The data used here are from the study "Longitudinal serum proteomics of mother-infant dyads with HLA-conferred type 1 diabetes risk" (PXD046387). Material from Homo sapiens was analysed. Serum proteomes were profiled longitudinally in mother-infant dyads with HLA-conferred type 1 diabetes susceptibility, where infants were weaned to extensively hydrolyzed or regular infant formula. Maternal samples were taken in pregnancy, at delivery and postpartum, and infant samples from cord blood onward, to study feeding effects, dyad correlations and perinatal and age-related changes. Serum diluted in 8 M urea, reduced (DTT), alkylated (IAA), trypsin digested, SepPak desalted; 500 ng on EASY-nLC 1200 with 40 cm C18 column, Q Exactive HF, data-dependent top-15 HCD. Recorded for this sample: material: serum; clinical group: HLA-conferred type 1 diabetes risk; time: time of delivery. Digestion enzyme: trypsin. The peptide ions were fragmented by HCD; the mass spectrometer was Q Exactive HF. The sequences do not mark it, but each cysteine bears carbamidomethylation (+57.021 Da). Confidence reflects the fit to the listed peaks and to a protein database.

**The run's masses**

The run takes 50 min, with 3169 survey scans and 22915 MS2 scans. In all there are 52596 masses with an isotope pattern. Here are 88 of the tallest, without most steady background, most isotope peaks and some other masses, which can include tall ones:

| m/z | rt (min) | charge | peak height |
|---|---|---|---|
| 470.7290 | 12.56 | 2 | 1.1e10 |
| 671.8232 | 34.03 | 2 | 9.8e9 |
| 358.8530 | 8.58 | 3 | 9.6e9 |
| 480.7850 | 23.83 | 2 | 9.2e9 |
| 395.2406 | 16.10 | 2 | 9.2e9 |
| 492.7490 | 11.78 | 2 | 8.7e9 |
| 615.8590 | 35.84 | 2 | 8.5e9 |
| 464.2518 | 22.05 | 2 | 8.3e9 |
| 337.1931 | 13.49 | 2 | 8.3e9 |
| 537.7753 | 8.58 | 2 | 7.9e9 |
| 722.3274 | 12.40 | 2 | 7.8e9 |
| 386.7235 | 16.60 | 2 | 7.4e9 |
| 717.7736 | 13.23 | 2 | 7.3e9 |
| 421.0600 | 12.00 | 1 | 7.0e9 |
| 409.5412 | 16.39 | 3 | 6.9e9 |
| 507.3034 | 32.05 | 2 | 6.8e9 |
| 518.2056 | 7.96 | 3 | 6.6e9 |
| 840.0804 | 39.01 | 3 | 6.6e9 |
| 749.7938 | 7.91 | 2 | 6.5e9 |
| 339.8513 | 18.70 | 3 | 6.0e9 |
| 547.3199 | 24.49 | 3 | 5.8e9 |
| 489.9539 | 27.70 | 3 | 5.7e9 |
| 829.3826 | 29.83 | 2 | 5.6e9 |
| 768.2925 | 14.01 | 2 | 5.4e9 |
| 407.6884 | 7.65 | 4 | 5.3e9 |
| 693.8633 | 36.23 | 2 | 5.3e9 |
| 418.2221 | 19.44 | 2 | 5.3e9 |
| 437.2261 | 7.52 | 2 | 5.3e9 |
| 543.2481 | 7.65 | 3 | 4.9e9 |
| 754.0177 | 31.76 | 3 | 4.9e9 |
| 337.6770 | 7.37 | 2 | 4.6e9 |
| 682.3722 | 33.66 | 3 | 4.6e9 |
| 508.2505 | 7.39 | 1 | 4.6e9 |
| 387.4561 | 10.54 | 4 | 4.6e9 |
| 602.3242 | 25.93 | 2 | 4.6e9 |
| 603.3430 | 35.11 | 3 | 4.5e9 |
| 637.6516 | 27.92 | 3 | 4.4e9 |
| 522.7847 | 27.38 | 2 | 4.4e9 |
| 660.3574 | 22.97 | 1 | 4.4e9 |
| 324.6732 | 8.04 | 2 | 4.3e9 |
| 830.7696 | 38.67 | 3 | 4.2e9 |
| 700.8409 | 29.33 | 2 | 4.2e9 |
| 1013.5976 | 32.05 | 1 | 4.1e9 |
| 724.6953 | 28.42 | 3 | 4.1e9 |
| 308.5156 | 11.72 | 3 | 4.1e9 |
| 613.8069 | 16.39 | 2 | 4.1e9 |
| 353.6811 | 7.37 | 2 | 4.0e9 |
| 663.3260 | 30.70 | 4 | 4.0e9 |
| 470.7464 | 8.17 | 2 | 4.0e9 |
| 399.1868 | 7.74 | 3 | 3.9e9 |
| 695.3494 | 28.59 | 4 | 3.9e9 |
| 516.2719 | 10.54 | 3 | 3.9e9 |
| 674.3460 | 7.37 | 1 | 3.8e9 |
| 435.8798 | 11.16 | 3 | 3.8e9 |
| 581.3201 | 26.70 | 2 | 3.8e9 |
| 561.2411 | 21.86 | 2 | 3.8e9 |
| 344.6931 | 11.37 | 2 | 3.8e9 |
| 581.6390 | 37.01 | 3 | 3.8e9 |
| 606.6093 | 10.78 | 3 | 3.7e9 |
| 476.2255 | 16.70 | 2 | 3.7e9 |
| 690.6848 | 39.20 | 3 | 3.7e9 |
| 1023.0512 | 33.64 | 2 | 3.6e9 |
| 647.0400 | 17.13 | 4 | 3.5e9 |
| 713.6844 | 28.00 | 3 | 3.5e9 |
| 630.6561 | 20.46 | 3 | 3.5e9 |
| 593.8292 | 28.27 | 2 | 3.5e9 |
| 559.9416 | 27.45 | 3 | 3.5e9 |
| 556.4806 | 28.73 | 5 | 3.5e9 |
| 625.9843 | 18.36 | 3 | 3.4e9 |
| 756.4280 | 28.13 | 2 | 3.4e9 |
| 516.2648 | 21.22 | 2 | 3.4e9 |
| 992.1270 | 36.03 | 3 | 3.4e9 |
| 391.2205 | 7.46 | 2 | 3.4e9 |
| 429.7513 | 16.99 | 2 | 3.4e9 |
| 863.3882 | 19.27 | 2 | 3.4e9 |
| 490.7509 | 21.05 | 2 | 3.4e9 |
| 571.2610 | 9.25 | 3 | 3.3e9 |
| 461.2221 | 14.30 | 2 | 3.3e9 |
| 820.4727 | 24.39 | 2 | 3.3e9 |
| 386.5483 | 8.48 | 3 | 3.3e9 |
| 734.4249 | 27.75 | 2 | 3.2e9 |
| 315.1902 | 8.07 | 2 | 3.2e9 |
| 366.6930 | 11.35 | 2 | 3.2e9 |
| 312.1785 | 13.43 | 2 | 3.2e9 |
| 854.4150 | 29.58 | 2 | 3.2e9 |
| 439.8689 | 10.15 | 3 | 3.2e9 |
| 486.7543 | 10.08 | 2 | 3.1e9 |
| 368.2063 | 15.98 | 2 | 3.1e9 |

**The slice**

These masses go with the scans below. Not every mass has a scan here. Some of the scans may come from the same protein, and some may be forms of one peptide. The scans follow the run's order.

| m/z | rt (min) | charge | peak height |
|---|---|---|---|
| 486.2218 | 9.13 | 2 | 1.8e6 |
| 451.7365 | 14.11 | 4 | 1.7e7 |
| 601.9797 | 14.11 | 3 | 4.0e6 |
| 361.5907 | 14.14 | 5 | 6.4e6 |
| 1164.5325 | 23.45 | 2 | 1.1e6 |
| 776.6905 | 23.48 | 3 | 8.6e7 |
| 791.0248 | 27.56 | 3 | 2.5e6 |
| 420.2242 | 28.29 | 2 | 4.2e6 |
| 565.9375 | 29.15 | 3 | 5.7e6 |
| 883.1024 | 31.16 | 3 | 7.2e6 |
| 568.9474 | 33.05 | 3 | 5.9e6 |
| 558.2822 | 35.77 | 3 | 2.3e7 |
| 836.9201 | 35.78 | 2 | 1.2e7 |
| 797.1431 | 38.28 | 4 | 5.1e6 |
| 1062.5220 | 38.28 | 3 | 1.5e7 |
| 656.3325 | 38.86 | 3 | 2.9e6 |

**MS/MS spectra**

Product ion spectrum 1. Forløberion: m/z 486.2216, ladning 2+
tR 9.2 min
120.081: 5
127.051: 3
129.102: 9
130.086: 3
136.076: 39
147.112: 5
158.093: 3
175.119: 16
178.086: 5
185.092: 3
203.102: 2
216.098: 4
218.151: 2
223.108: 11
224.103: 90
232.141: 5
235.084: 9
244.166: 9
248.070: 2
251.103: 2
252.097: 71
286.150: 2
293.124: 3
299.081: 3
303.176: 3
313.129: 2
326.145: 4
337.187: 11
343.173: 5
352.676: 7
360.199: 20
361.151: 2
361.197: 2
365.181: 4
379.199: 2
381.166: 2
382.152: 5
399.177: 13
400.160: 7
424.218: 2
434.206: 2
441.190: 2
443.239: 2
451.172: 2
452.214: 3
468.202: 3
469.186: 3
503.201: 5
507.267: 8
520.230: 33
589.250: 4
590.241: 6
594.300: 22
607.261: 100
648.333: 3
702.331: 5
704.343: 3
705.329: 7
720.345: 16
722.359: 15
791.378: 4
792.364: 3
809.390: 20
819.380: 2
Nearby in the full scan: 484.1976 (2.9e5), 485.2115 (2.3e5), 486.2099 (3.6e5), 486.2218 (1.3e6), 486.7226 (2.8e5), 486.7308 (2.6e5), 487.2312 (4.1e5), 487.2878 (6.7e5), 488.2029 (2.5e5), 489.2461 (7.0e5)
Putative IDs:
* N(-17.03)GPLSCGQR: 70%
Fragment matches: y1 (175.119), y2 (303.176), y3 (360.199), y4 (520.230), y5 (607.261), y6 (720.345), b3 (252.097), b4 (365.181), b5 (452.214), y1-17 (158.093), y2-17 (286.150), y3-17 (343.173), y4-17 (503.201), y5-18 (589.250), y6-18 (702.331), b5-18 (434.206), a2 (127.051), a3 (224.103), a4 (337.187), a5 (424.218), int SC (248.070), int LSC (361.151)

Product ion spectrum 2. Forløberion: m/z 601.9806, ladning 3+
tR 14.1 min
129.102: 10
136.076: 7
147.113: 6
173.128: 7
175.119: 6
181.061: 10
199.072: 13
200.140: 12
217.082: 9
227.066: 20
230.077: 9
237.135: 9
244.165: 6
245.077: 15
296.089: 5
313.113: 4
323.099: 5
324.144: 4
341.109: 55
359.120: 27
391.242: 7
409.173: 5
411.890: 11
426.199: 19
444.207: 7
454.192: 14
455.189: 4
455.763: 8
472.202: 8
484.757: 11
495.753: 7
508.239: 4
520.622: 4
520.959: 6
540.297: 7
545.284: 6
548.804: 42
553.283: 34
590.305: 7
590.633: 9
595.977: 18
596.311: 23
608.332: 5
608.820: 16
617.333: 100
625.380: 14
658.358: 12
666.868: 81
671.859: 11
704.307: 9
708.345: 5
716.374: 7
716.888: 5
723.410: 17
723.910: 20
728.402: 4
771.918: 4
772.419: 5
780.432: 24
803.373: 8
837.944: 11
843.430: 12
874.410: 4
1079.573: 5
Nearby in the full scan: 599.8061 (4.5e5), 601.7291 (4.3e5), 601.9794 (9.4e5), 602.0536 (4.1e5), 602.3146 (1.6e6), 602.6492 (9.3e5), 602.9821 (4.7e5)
Putative IDs:
* EDNLVHWERPQRPK: 99%
Fragment matches: y1 (147.113), y2 (244.165), y5 (625.380), y6^2+ (391.242), y7^2+ (455.763), y8^2+ (548.804), y9^2+ (617.333), y10^2+ (666.868), y11^2+ (723.410), y12^2+ (780.432), y12^3+ (520.622), y13^2+ (837.944), b2 (245.077), b3 (359.120), b4 (472.202), y1-18 (129.102), y8-17 (1079.573), y9-18^2+ (608.332), y9-17^2+ (608.820), y10-17^2+ (658.358), y12-17^2+ (771.918), b2-18 (227.066), b3-18 (341.109), b4-18 (454.192), a2 (217.082), a4 (444.207), p-18^3+ (595.977), int DN (230.077), int VH (237.135), int HW (324.144), y12^3+ isotope (520.959), p-18^3+ isotope (596.311), y11^2+ isotope (723.910), y12-17^2+ isotope (772.419)

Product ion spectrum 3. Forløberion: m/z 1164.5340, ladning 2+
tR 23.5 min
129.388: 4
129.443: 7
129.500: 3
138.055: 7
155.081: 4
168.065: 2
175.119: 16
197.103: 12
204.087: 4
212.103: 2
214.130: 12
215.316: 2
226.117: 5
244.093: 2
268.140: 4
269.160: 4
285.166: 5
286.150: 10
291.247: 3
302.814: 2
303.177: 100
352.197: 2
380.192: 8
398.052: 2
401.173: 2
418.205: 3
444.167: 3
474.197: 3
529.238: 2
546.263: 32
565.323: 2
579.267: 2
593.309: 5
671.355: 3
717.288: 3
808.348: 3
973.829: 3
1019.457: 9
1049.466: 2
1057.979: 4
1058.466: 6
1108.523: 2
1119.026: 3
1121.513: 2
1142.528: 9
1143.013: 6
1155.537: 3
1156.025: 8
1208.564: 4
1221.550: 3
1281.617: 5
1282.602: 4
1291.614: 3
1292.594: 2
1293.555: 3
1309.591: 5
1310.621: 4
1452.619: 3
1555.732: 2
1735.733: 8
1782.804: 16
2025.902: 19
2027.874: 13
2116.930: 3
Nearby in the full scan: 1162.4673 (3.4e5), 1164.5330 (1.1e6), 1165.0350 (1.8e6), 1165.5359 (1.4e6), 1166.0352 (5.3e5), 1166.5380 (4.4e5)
Putative IDs:
* GRPGPQPWCATTPNFDQDQR: 99%
Fragment matches: y1 (175.119), y2 (303.177), y3 (418.205), y4 (546.263), y8 (1019.457), y10 (1221.550), y11 (1292.594), y12 (1452.619), y14 (1735.733), y18^2+ (1057.979), b2 (214.130), b6 (593.309), b11 (1208.564), b16 (1782.804), b18 (2025.902), y2-18 (285.166), y2-17 (286.150), y3-17 (401.173), y4-17 (529.238), y18-17^2+ (1049.466), b2-17 (197.103), b12-18 (1291.614), a6 (565.323), p-18^2+ (1155.537), p-17^2+ (1156.025), int PG (155.081), int PN (212.103), int PQ (226.117), int DQ (244.093), int PGPQ (380.192), int PWC (444.167), int PNFD (474.197), int PNFDQD (717.288)

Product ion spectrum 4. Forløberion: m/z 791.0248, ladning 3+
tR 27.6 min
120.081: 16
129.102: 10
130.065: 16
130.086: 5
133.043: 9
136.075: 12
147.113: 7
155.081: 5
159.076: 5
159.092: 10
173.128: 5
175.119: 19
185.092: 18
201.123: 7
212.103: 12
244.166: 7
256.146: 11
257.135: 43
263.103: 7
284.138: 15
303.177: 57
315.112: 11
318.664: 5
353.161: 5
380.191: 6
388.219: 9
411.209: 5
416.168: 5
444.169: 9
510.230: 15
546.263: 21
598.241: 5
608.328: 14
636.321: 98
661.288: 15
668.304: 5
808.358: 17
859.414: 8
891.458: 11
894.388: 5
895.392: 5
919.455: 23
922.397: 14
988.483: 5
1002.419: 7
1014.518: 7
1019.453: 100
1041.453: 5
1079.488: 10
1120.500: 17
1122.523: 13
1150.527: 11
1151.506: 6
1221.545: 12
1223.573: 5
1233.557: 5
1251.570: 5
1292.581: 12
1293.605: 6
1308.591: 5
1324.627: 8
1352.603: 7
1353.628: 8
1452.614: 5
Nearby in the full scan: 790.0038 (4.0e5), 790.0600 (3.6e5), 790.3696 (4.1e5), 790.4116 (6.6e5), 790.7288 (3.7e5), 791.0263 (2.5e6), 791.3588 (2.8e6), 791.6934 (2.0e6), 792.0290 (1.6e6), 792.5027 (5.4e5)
Against scan 3, the neutral mass is about 43.00 Da heavier. Recurring here: scan 3's y1, y2, y4, y8, y10, y11 and y12. Moved by the same mass: scan 3's b2 to 257.135, b6 to 636.321, b11 to 1251.570.
Putative IDs:
* (+43.01)-GRPGPQPWCATTPNFDQDQR: 85%
Fragment matches: y1 (175.119), y2 (303.177), y4 (546.263), y5 (661.288), y6 (808.358), y7 (922.397), y8 (1019.453), y8^2+ (510.230), y9 (1120.500), y10 (1221.545), y11 (1292.581), y12 (1452.614), b2 (257.135), b4 (411.209), b6 (636.321), b6^2+ (318.664), b8 (919.455), b9 (1079.488), b10 (1150.527), b11 (1251.570), b12 (1352.603), y8-17 (1002.419), b11-18 (1233.557), b12-17^2+ (668.304), a6 (608.328), a8 (891.458), a10 (1122.523), a11 (1223.573), a12 (1324.627), int PG (155.081), int PN (212.103), int PW-28 (256.146), int FD (263.103), int PW (284.138), int PGPQ (380.191), int PWC (444.169), Imm-F (120.081), Imm-C(cam) (133.043), Imm-W (159.092)

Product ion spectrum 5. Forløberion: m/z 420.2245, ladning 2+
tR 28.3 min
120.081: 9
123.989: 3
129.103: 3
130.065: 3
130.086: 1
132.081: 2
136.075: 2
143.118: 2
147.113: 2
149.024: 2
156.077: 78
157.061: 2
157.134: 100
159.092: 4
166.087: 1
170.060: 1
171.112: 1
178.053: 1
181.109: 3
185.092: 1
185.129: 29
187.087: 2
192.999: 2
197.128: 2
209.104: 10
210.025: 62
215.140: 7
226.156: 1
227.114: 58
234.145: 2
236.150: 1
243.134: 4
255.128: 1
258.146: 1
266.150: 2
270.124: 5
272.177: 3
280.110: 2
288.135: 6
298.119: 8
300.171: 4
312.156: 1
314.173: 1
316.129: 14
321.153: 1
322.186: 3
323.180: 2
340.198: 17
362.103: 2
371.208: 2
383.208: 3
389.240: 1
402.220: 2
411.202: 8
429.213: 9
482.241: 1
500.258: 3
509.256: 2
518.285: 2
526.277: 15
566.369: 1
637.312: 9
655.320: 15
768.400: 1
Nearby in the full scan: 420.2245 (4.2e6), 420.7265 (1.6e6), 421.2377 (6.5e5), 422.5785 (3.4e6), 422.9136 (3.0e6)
Putative IDs:
* ALEWLAH: 99%
Fragment matches: y1 (156.077), y2 (227.114), y3 (340.198), y4 (526.277), y5 (655.320), y6 (768.400), b2 (185.129), b3 (314.173), y2-18 (209.104), y3-18 (322.186), y5-18 (637.312), b4-18 (482.241), a2 (157.134), int LE-28 (215.140), int LE (243.134), int WL-28 (272.177), int EW-28 (288.135), int EW-18 (298.119), int WL (300.171), int EW (316.129), int WLA (371.208), int LEW-18 (411.202), int LEW (429.213), Imm-W (159.092)

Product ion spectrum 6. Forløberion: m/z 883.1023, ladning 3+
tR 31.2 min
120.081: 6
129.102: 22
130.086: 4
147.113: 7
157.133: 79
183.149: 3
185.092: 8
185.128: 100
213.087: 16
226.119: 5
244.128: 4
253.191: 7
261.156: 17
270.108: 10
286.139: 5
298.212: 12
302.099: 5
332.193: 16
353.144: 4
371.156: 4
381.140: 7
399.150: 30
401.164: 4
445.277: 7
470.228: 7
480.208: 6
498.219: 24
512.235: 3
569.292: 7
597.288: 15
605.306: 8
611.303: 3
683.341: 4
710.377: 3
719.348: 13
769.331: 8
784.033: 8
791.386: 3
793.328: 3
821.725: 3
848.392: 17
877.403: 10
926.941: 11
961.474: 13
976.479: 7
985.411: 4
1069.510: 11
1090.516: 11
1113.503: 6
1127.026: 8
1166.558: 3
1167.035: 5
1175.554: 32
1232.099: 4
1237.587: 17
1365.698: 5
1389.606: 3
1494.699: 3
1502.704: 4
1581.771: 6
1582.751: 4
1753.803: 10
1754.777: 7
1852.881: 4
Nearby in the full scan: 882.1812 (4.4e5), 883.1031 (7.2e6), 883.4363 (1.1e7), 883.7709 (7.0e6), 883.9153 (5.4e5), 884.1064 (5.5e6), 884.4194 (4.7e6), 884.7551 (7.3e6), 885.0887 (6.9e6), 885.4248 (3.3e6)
Putative IDs:
* AILPDGEVVGDSEKFEIENCLANK: 99%
Fragment matches: y1 (147.113), y2 (261.156), y3 (332.193), y4 (445.277), y5 (605.306), y6 (719.348), y7 (848.392), y8 (961.474), y9 (1090.516), y10 (1237.587), y11 (1365.698), y11^2+ (683.341), y12 (1494.699), y13 (1581.771), y13^2+ (791.386), y15 (1753.803), y15^2+ (877.403), y16 (1852.881), y16^2+ (926.941), y17^2+ (976.479), y19^2+ (1069.510), y20^2+ (1127.026), y21^2+ (1175.554), y21^3+ (784.033), y22^2+ (1232.099), y22^3+ (821.725), b2 (185.128), b3 (298.212), y1-18 (129.102), y1-17 (130.086), y2-17 (244.128), y21-18^2+ (1166.558), y21-17^2+ (1167.035), a2 (157.133), int PD-28 (185.092), int PD (213.087), int PDG (270.108), int GEV (286.139), int DGE (302.099), int PDGE (399.150), int DGEV (401.164), int PDGEV (498.219), int PDGEVV (597.288), Imm-F (120.081)

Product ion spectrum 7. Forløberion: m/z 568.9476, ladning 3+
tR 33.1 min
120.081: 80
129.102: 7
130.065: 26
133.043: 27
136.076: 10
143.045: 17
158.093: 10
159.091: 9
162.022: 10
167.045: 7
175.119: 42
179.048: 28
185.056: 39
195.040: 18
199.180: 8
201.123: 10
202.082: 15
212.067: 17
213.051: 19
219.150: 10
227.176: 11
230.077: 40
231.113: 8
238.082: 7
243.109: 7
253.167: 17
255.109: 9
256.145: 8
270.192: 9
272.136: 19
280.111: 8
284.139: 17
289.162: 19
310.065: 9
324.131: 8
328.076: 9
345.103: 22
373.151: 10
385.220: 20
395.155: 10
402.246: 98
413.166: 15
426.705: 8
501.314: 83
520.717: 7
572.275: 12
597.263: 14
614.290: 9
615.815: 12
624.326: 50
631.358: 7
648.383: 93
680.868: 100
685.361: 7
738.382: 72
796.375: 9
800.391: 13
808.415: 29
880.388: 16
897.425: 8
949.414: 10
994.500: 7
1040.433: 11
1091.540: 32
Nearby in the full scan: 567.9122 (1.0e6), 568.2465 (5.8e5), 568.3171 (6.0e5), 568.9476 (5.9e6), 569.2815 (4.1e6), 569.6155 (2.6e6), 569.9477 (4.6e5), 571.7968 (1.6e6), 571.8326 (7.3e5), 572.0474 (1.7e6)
Putative IDs:
* DNDIRPWCFVLNR: 99%
Fragment matches: y1 (175.119), y2 (289.162), y3 (402.246), y4 (501.314), y5 (648.383), y6 (808.415), y7 (994.500), y8 (1091.540), y9^2+ (624.326), y10^2+ (680.868), y11^2+ (738.382), b2 (230.077), b3 (345.103), b5 (614.290), b7 (897.425), y1-17 (158.093), y2-17 (272.136), y3-17 (385.220), y5-17 (631.358), y9-17^2+ (615.815), b2-18 (212.067), b2-17 (213.051), b3-17 (328.076), b5-17 (597.263), b7-17 (880.388), b8-17 (1040.433), b8-17^2+ (520.717), a2 (202.082), int PW-28 (256.145), int IR (270.192), int PW (284.139), Imm-F (120.081), Imm-C(cam) (133.043), Imm-W (159.091)

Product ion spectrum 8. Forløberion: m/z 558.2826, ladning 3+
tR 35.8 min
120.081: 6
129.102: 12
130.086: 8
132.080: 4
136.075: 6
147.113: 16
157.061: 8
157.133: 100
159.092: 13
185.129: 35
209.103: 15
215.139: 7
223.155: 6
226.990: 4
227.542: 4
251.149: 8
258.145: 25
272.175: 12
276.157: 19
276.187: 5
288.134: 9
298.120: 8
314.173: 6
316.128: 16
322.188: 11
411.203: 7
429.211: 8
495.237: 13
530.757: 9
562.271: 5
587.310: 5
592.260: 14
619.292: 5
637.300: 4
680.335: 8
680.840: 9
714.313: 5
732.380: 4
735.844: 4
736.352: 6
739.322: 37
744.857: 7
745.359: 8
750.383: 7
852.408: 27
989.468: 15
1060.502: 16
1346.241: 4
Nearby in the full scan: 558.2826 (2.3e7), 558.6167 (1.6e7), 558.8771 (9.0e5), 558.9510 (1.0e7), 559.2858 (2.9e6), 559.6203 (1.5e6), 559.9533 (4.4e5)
Against scan 5, this peptide measures about 833.39 Da heavier. Shared peaks include that scan's b2 and b3. Shifted by that mass: that scan's y1 to 989.468 (y8 here), y2 to 1060.502 (y9 here).
Putative IDs:
* ALEWLAHIFSNDEK: 99%
Fragment matches: y1 (147.113), y2 (276.157), y5 (592.260), y6 (739.322), y7 (852.408), y8 (989.468), y8^2+ (495.237), y9 (1060.502), y9^2+ (530.757), y10^2+ (587.310), y11^2+ (680.335), y12^2+ (744.857), b2 (185.129), b3 (314.173), y1-18 (129.102), y1-17 (130.086), y2-18 (258.145), y12-18^2+ (735.844), y12-17^2+ (736.352), a2 (157.133), int AH (209.103), int HI-28 (223.155), int HI (251.149), int EW-28 (288.134), int EW-18 (298.120), int EW (316.128), int LAH (322.188), int LEW-18 (411.203), int LEW (429.211), Imm-F (120.081), Imm-W (159.092), y11^2+ isotope (680.840), y12^2+ isotope (745.359)

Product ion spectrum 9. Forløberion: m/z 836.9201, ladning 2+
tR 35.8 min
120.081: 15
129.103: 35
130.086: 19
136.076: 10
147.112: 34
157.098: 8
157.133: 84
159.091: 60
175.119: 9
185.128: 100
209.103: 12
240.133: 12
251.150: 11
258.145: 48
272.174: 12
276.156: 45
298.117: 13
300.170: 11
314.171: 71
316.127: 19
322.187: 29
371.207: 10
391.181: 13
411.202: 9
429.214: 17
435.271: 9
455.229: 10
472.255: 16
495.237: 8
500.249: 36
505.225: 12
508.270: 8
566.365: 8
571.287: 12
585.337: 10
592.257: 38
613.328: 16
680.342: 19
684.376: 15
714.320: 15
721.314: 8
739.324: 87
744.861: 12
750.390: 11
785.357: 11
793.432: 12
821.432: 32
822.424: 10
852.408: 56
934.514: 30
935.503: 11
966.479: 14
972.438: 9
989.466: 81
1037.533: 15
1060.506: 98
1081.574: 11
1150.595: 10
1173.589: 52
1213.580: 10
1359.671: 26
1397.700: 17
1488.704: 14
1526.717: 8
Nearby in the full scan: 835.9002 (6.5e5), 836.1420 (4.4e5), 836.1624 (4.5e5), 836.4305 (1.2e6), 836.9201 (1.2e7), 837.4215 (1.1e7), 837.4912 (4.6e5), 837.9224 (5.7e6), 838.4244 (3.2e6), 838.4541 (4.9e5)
Same neutral mass as scan 8, at another charge and at about the same time. The peaks in common include that scan's y5, y6, y7, y8, y8^2+, y9, y11^2+ and y12^2+.
Putative IDs:
* ALEWLAHIFSNDEK: 99%
Fragment matches: y1 (147.112), y2 (276.156), y3 (391.181), y4 (505.225), y5 (592.257), y6 (739.324), y7 (852.408), y8 (989.466), y8^2+ (495.237), y9 (1060.506), y10 (1173.589), y11 (1359.671), y11^2+ (680.342), y12 (1488.704), y12^2+ (744.861), b2 (185.128), b3 (314.171), b4 (500.249), b5 (613.328), b6 (684.376), b7 (821.432), b8 (934.514), b9 (1081.574), b13 (1526.717), y1-18 (129.103), y1-17 (130.086), y2-18 (258.145), y6-18 (721.314), y8-17 (972.438), b10-18 (1150.595), a2 (157.133), a4 (472.255), a5 (585.337), a7 (793.432), int AH (209.103), int HI (251.150), int WL-28 (272.174), int EW-18 (298.117), int WL (300.170), int EW (316.127), int LAH (322.187), int WLA (371.207), int LEW-18 (411.202), int LEW (429.214), int LAHI (435.271), int WLAH (508.270), Imm-F (120.081), Imm-W (159.091)

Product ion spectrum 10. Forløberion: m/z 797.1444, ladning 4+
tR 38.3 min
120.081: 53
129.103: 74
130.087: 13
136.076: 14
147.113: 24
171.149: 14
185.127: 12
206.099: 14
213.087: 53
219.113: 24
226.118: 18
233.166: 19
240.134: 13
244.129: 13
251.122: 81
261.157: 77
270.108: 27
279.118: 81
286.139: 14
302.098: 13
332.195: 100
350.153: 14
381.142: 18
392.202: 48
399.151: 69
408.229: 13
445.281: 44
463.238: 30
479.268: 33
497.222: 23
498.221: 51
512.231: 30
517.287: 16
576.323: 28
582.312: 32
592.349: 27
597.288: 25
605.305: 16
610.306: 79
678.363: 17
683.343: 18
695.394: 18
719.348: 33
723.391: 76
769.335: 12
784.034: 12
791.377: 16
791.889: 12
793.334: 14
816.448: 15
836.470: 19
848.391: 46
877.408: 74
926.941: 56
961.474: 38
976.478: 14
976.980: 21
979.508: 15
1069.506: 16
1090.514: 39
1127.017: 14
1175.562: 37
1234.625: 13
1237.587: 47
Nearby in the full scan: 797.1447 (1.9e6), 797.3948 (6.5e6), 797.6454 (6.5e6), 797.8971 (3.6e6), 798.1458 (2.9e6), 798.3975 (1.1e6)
Compared with scan 6, the neutral mass is about 538.26 Da heavier. The peaks in common include that scan's y13^2+, y15^2+, y16^2+, y17^2+, y19^2+, y20^2+, y21^2+ and y21^3+. Shifted by that mass: scan 6's b2 to 723.391 (b6 here), b3 to 836.470 (b7 here).
Putative IDs:
* MFIFAILPDGEVVGDSEKFEIENCLANK: 99%
Fragment matches: y1 (147.113), y2 (261.157), y3 (332.195), y4 (445.281), y5 (605.305), y6 (719.348), y7 (848.391), y8 (961.474), y9 (1090.514), y10 (1237.587), y11^2+ (683.343), y13^2+ (791.377), y15^2+ (877.408), y16^2+ (926.941), y17^2+ (976.478), y19^2+ (1069.506), y20^2+ (1127.017), y21^2+ (1175.562), y21^3+ (784.034), b2 (279.118), b3 (392.202), b5 (610.306), b6 (723.391), b7 (836.470), b11 (1234.625), y1-18 (129.103), y1-17 (130.087), y2-17 (244.129), a2 (251.122), a5 (582.312), a6 (695.394), int AI (185.127), int PD (213.087), int FA (219.113), int PDG (270.108), int GEV (286.139), int DGE (302.098), int PDGE (399.151), int FIF (408.229), int FIFA (479.268), int PDGEV (498.221), int PDGEVV (597.288), Imm-F (120.081), y17^2+ isotope (976.980)

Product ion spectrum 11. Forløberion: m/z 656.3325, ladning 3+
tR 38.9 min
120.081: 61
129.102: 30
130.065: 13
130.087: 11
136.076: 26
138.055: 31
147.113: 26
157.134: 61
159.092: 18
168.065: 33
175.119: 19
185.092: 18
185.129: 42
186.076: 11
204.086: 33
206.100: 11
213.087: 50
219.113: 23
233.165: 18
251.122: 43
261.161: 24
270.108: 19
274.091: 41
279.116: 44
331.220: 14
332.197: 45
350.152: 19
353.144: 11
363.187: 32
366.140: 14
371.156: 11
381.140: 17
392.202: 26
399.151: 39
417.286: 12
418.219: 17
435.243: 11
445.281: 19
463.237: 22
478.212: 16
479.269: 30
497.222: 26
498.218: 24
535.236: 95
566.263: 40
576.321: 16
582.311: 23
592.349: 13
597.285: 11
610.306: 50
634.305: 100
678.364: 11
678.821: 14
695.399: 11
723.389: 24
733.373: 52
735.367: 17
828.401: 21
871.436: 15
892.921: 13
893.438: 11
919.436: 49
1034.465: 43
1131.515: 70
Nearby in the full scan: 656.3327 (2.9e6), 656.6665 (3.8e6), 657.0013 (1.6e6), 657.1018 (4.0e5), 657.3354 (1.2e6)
Against scan 10, the neutral mass is about 1218.57 Da lighter. Recurring here: that scan's b2, b3, b5, b6 and y1. Moved by the same mass, divided by the ion's charge: scan 10's y21^2+ to 566.263 (y11^2+ here).
Putative IDs:
* MFIFAILPDGEVVGDSEK: 99%
Fragment matches: y1 (147.113), y3 (363.187), y4 (478.212), y5 (535.236), y6 (634.305), y7 (733.373), y9 (919.436), y10 (1034.465), y11 (1131.515), y11^2+ (566.263), b2 (279.116), b3 (392.202), b5 (610.306), b6 (723.389), y1-18 (129.102), y1-17 (130.087), a2 (251.122), a5 (582.311), a6 (695.399), int AI-28 (157.134), int PD-28 (185.092), int AI (185.129), int PD (213.087), int FA (219.113), int FI-28 (233.165), int FI (261.161), int PDG (270.108), int IFA (332.197), int PDGE (399.151), int IFAI (445.281), int FIFA (479.269), int PDGEV (498.218), int PDGEVV (597.285), Imm-F (120.081)

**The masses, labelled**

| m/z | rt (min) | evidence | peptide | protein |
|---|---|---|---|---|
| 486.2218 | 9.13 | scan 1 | N(-17.03)GPLSCGQR (uncertain) | F12, if the peptide is right |
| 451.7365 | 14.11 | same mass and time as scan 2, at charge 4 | EDNLVHWERPQRPK | PZP |
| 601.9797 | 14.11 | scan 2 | EDNLVHWERPQRPK | PZP |
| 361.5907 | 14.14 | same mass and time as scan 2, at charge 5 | EDNLVHWERPQRPK | PZP |
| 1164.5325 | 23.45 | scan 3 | GRPGPQPWCATTPNFDQDQR | F12 |
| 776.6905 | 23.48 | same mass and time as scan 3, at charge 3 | GRPGPQPWCATTPNFDQDQR | F12 |
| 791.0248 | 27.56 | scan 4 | (+43.01)-GRPGPQPWCATTPNFDQDQR | F12 |
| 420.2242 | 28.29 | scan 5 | ALEWLAH | IGHV2-26 |
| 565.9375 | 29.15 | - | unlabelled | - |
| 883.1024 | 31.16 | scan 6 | AILPDGEVVGDSEKFEIENCLANK | PZP |
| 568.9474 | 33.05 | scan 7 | DNDIRPWCFVLNR | F12 |
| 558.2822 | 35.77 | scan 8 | ALEWLAHIFSNDEK | IGHV2-26 |
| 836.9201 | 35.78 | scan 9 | ALEWLAHIFSNDEK | IGHV2-26 |
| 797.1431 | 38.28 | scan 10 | MFIFAILPDGEVVGDSEKFEIENCLANK | PZP |
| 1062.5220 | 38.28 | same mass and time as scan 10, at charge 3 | MFIFAILPDGEVVGDSEKFEIENCLANK | PZP |
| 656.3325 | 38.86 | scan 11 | MFIFAILPDGEVVGDSEK | PZP |

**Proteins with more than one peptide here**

- Scans 2, 6, 10 and 11: 4 peptides of Pregnancy zone protein (PZP, P20742). These scans cover residues 536-563 and 1183-1196 of its 1482 residues.
- Scans 3, 4 and 7: 2 peptides of Coagulation factor XII (F12, P00748). These scans cover residues 65-84 and 270-282 of its 615 residues. Scan 1 may belong here too.
- Scans 5, 8 and 9: 2 peptides of Immunoglobulin heavy variable 2-26 (IGHV2-26, A0A0B4J1V2). These scans cover residues 65-78 of its 119 residues.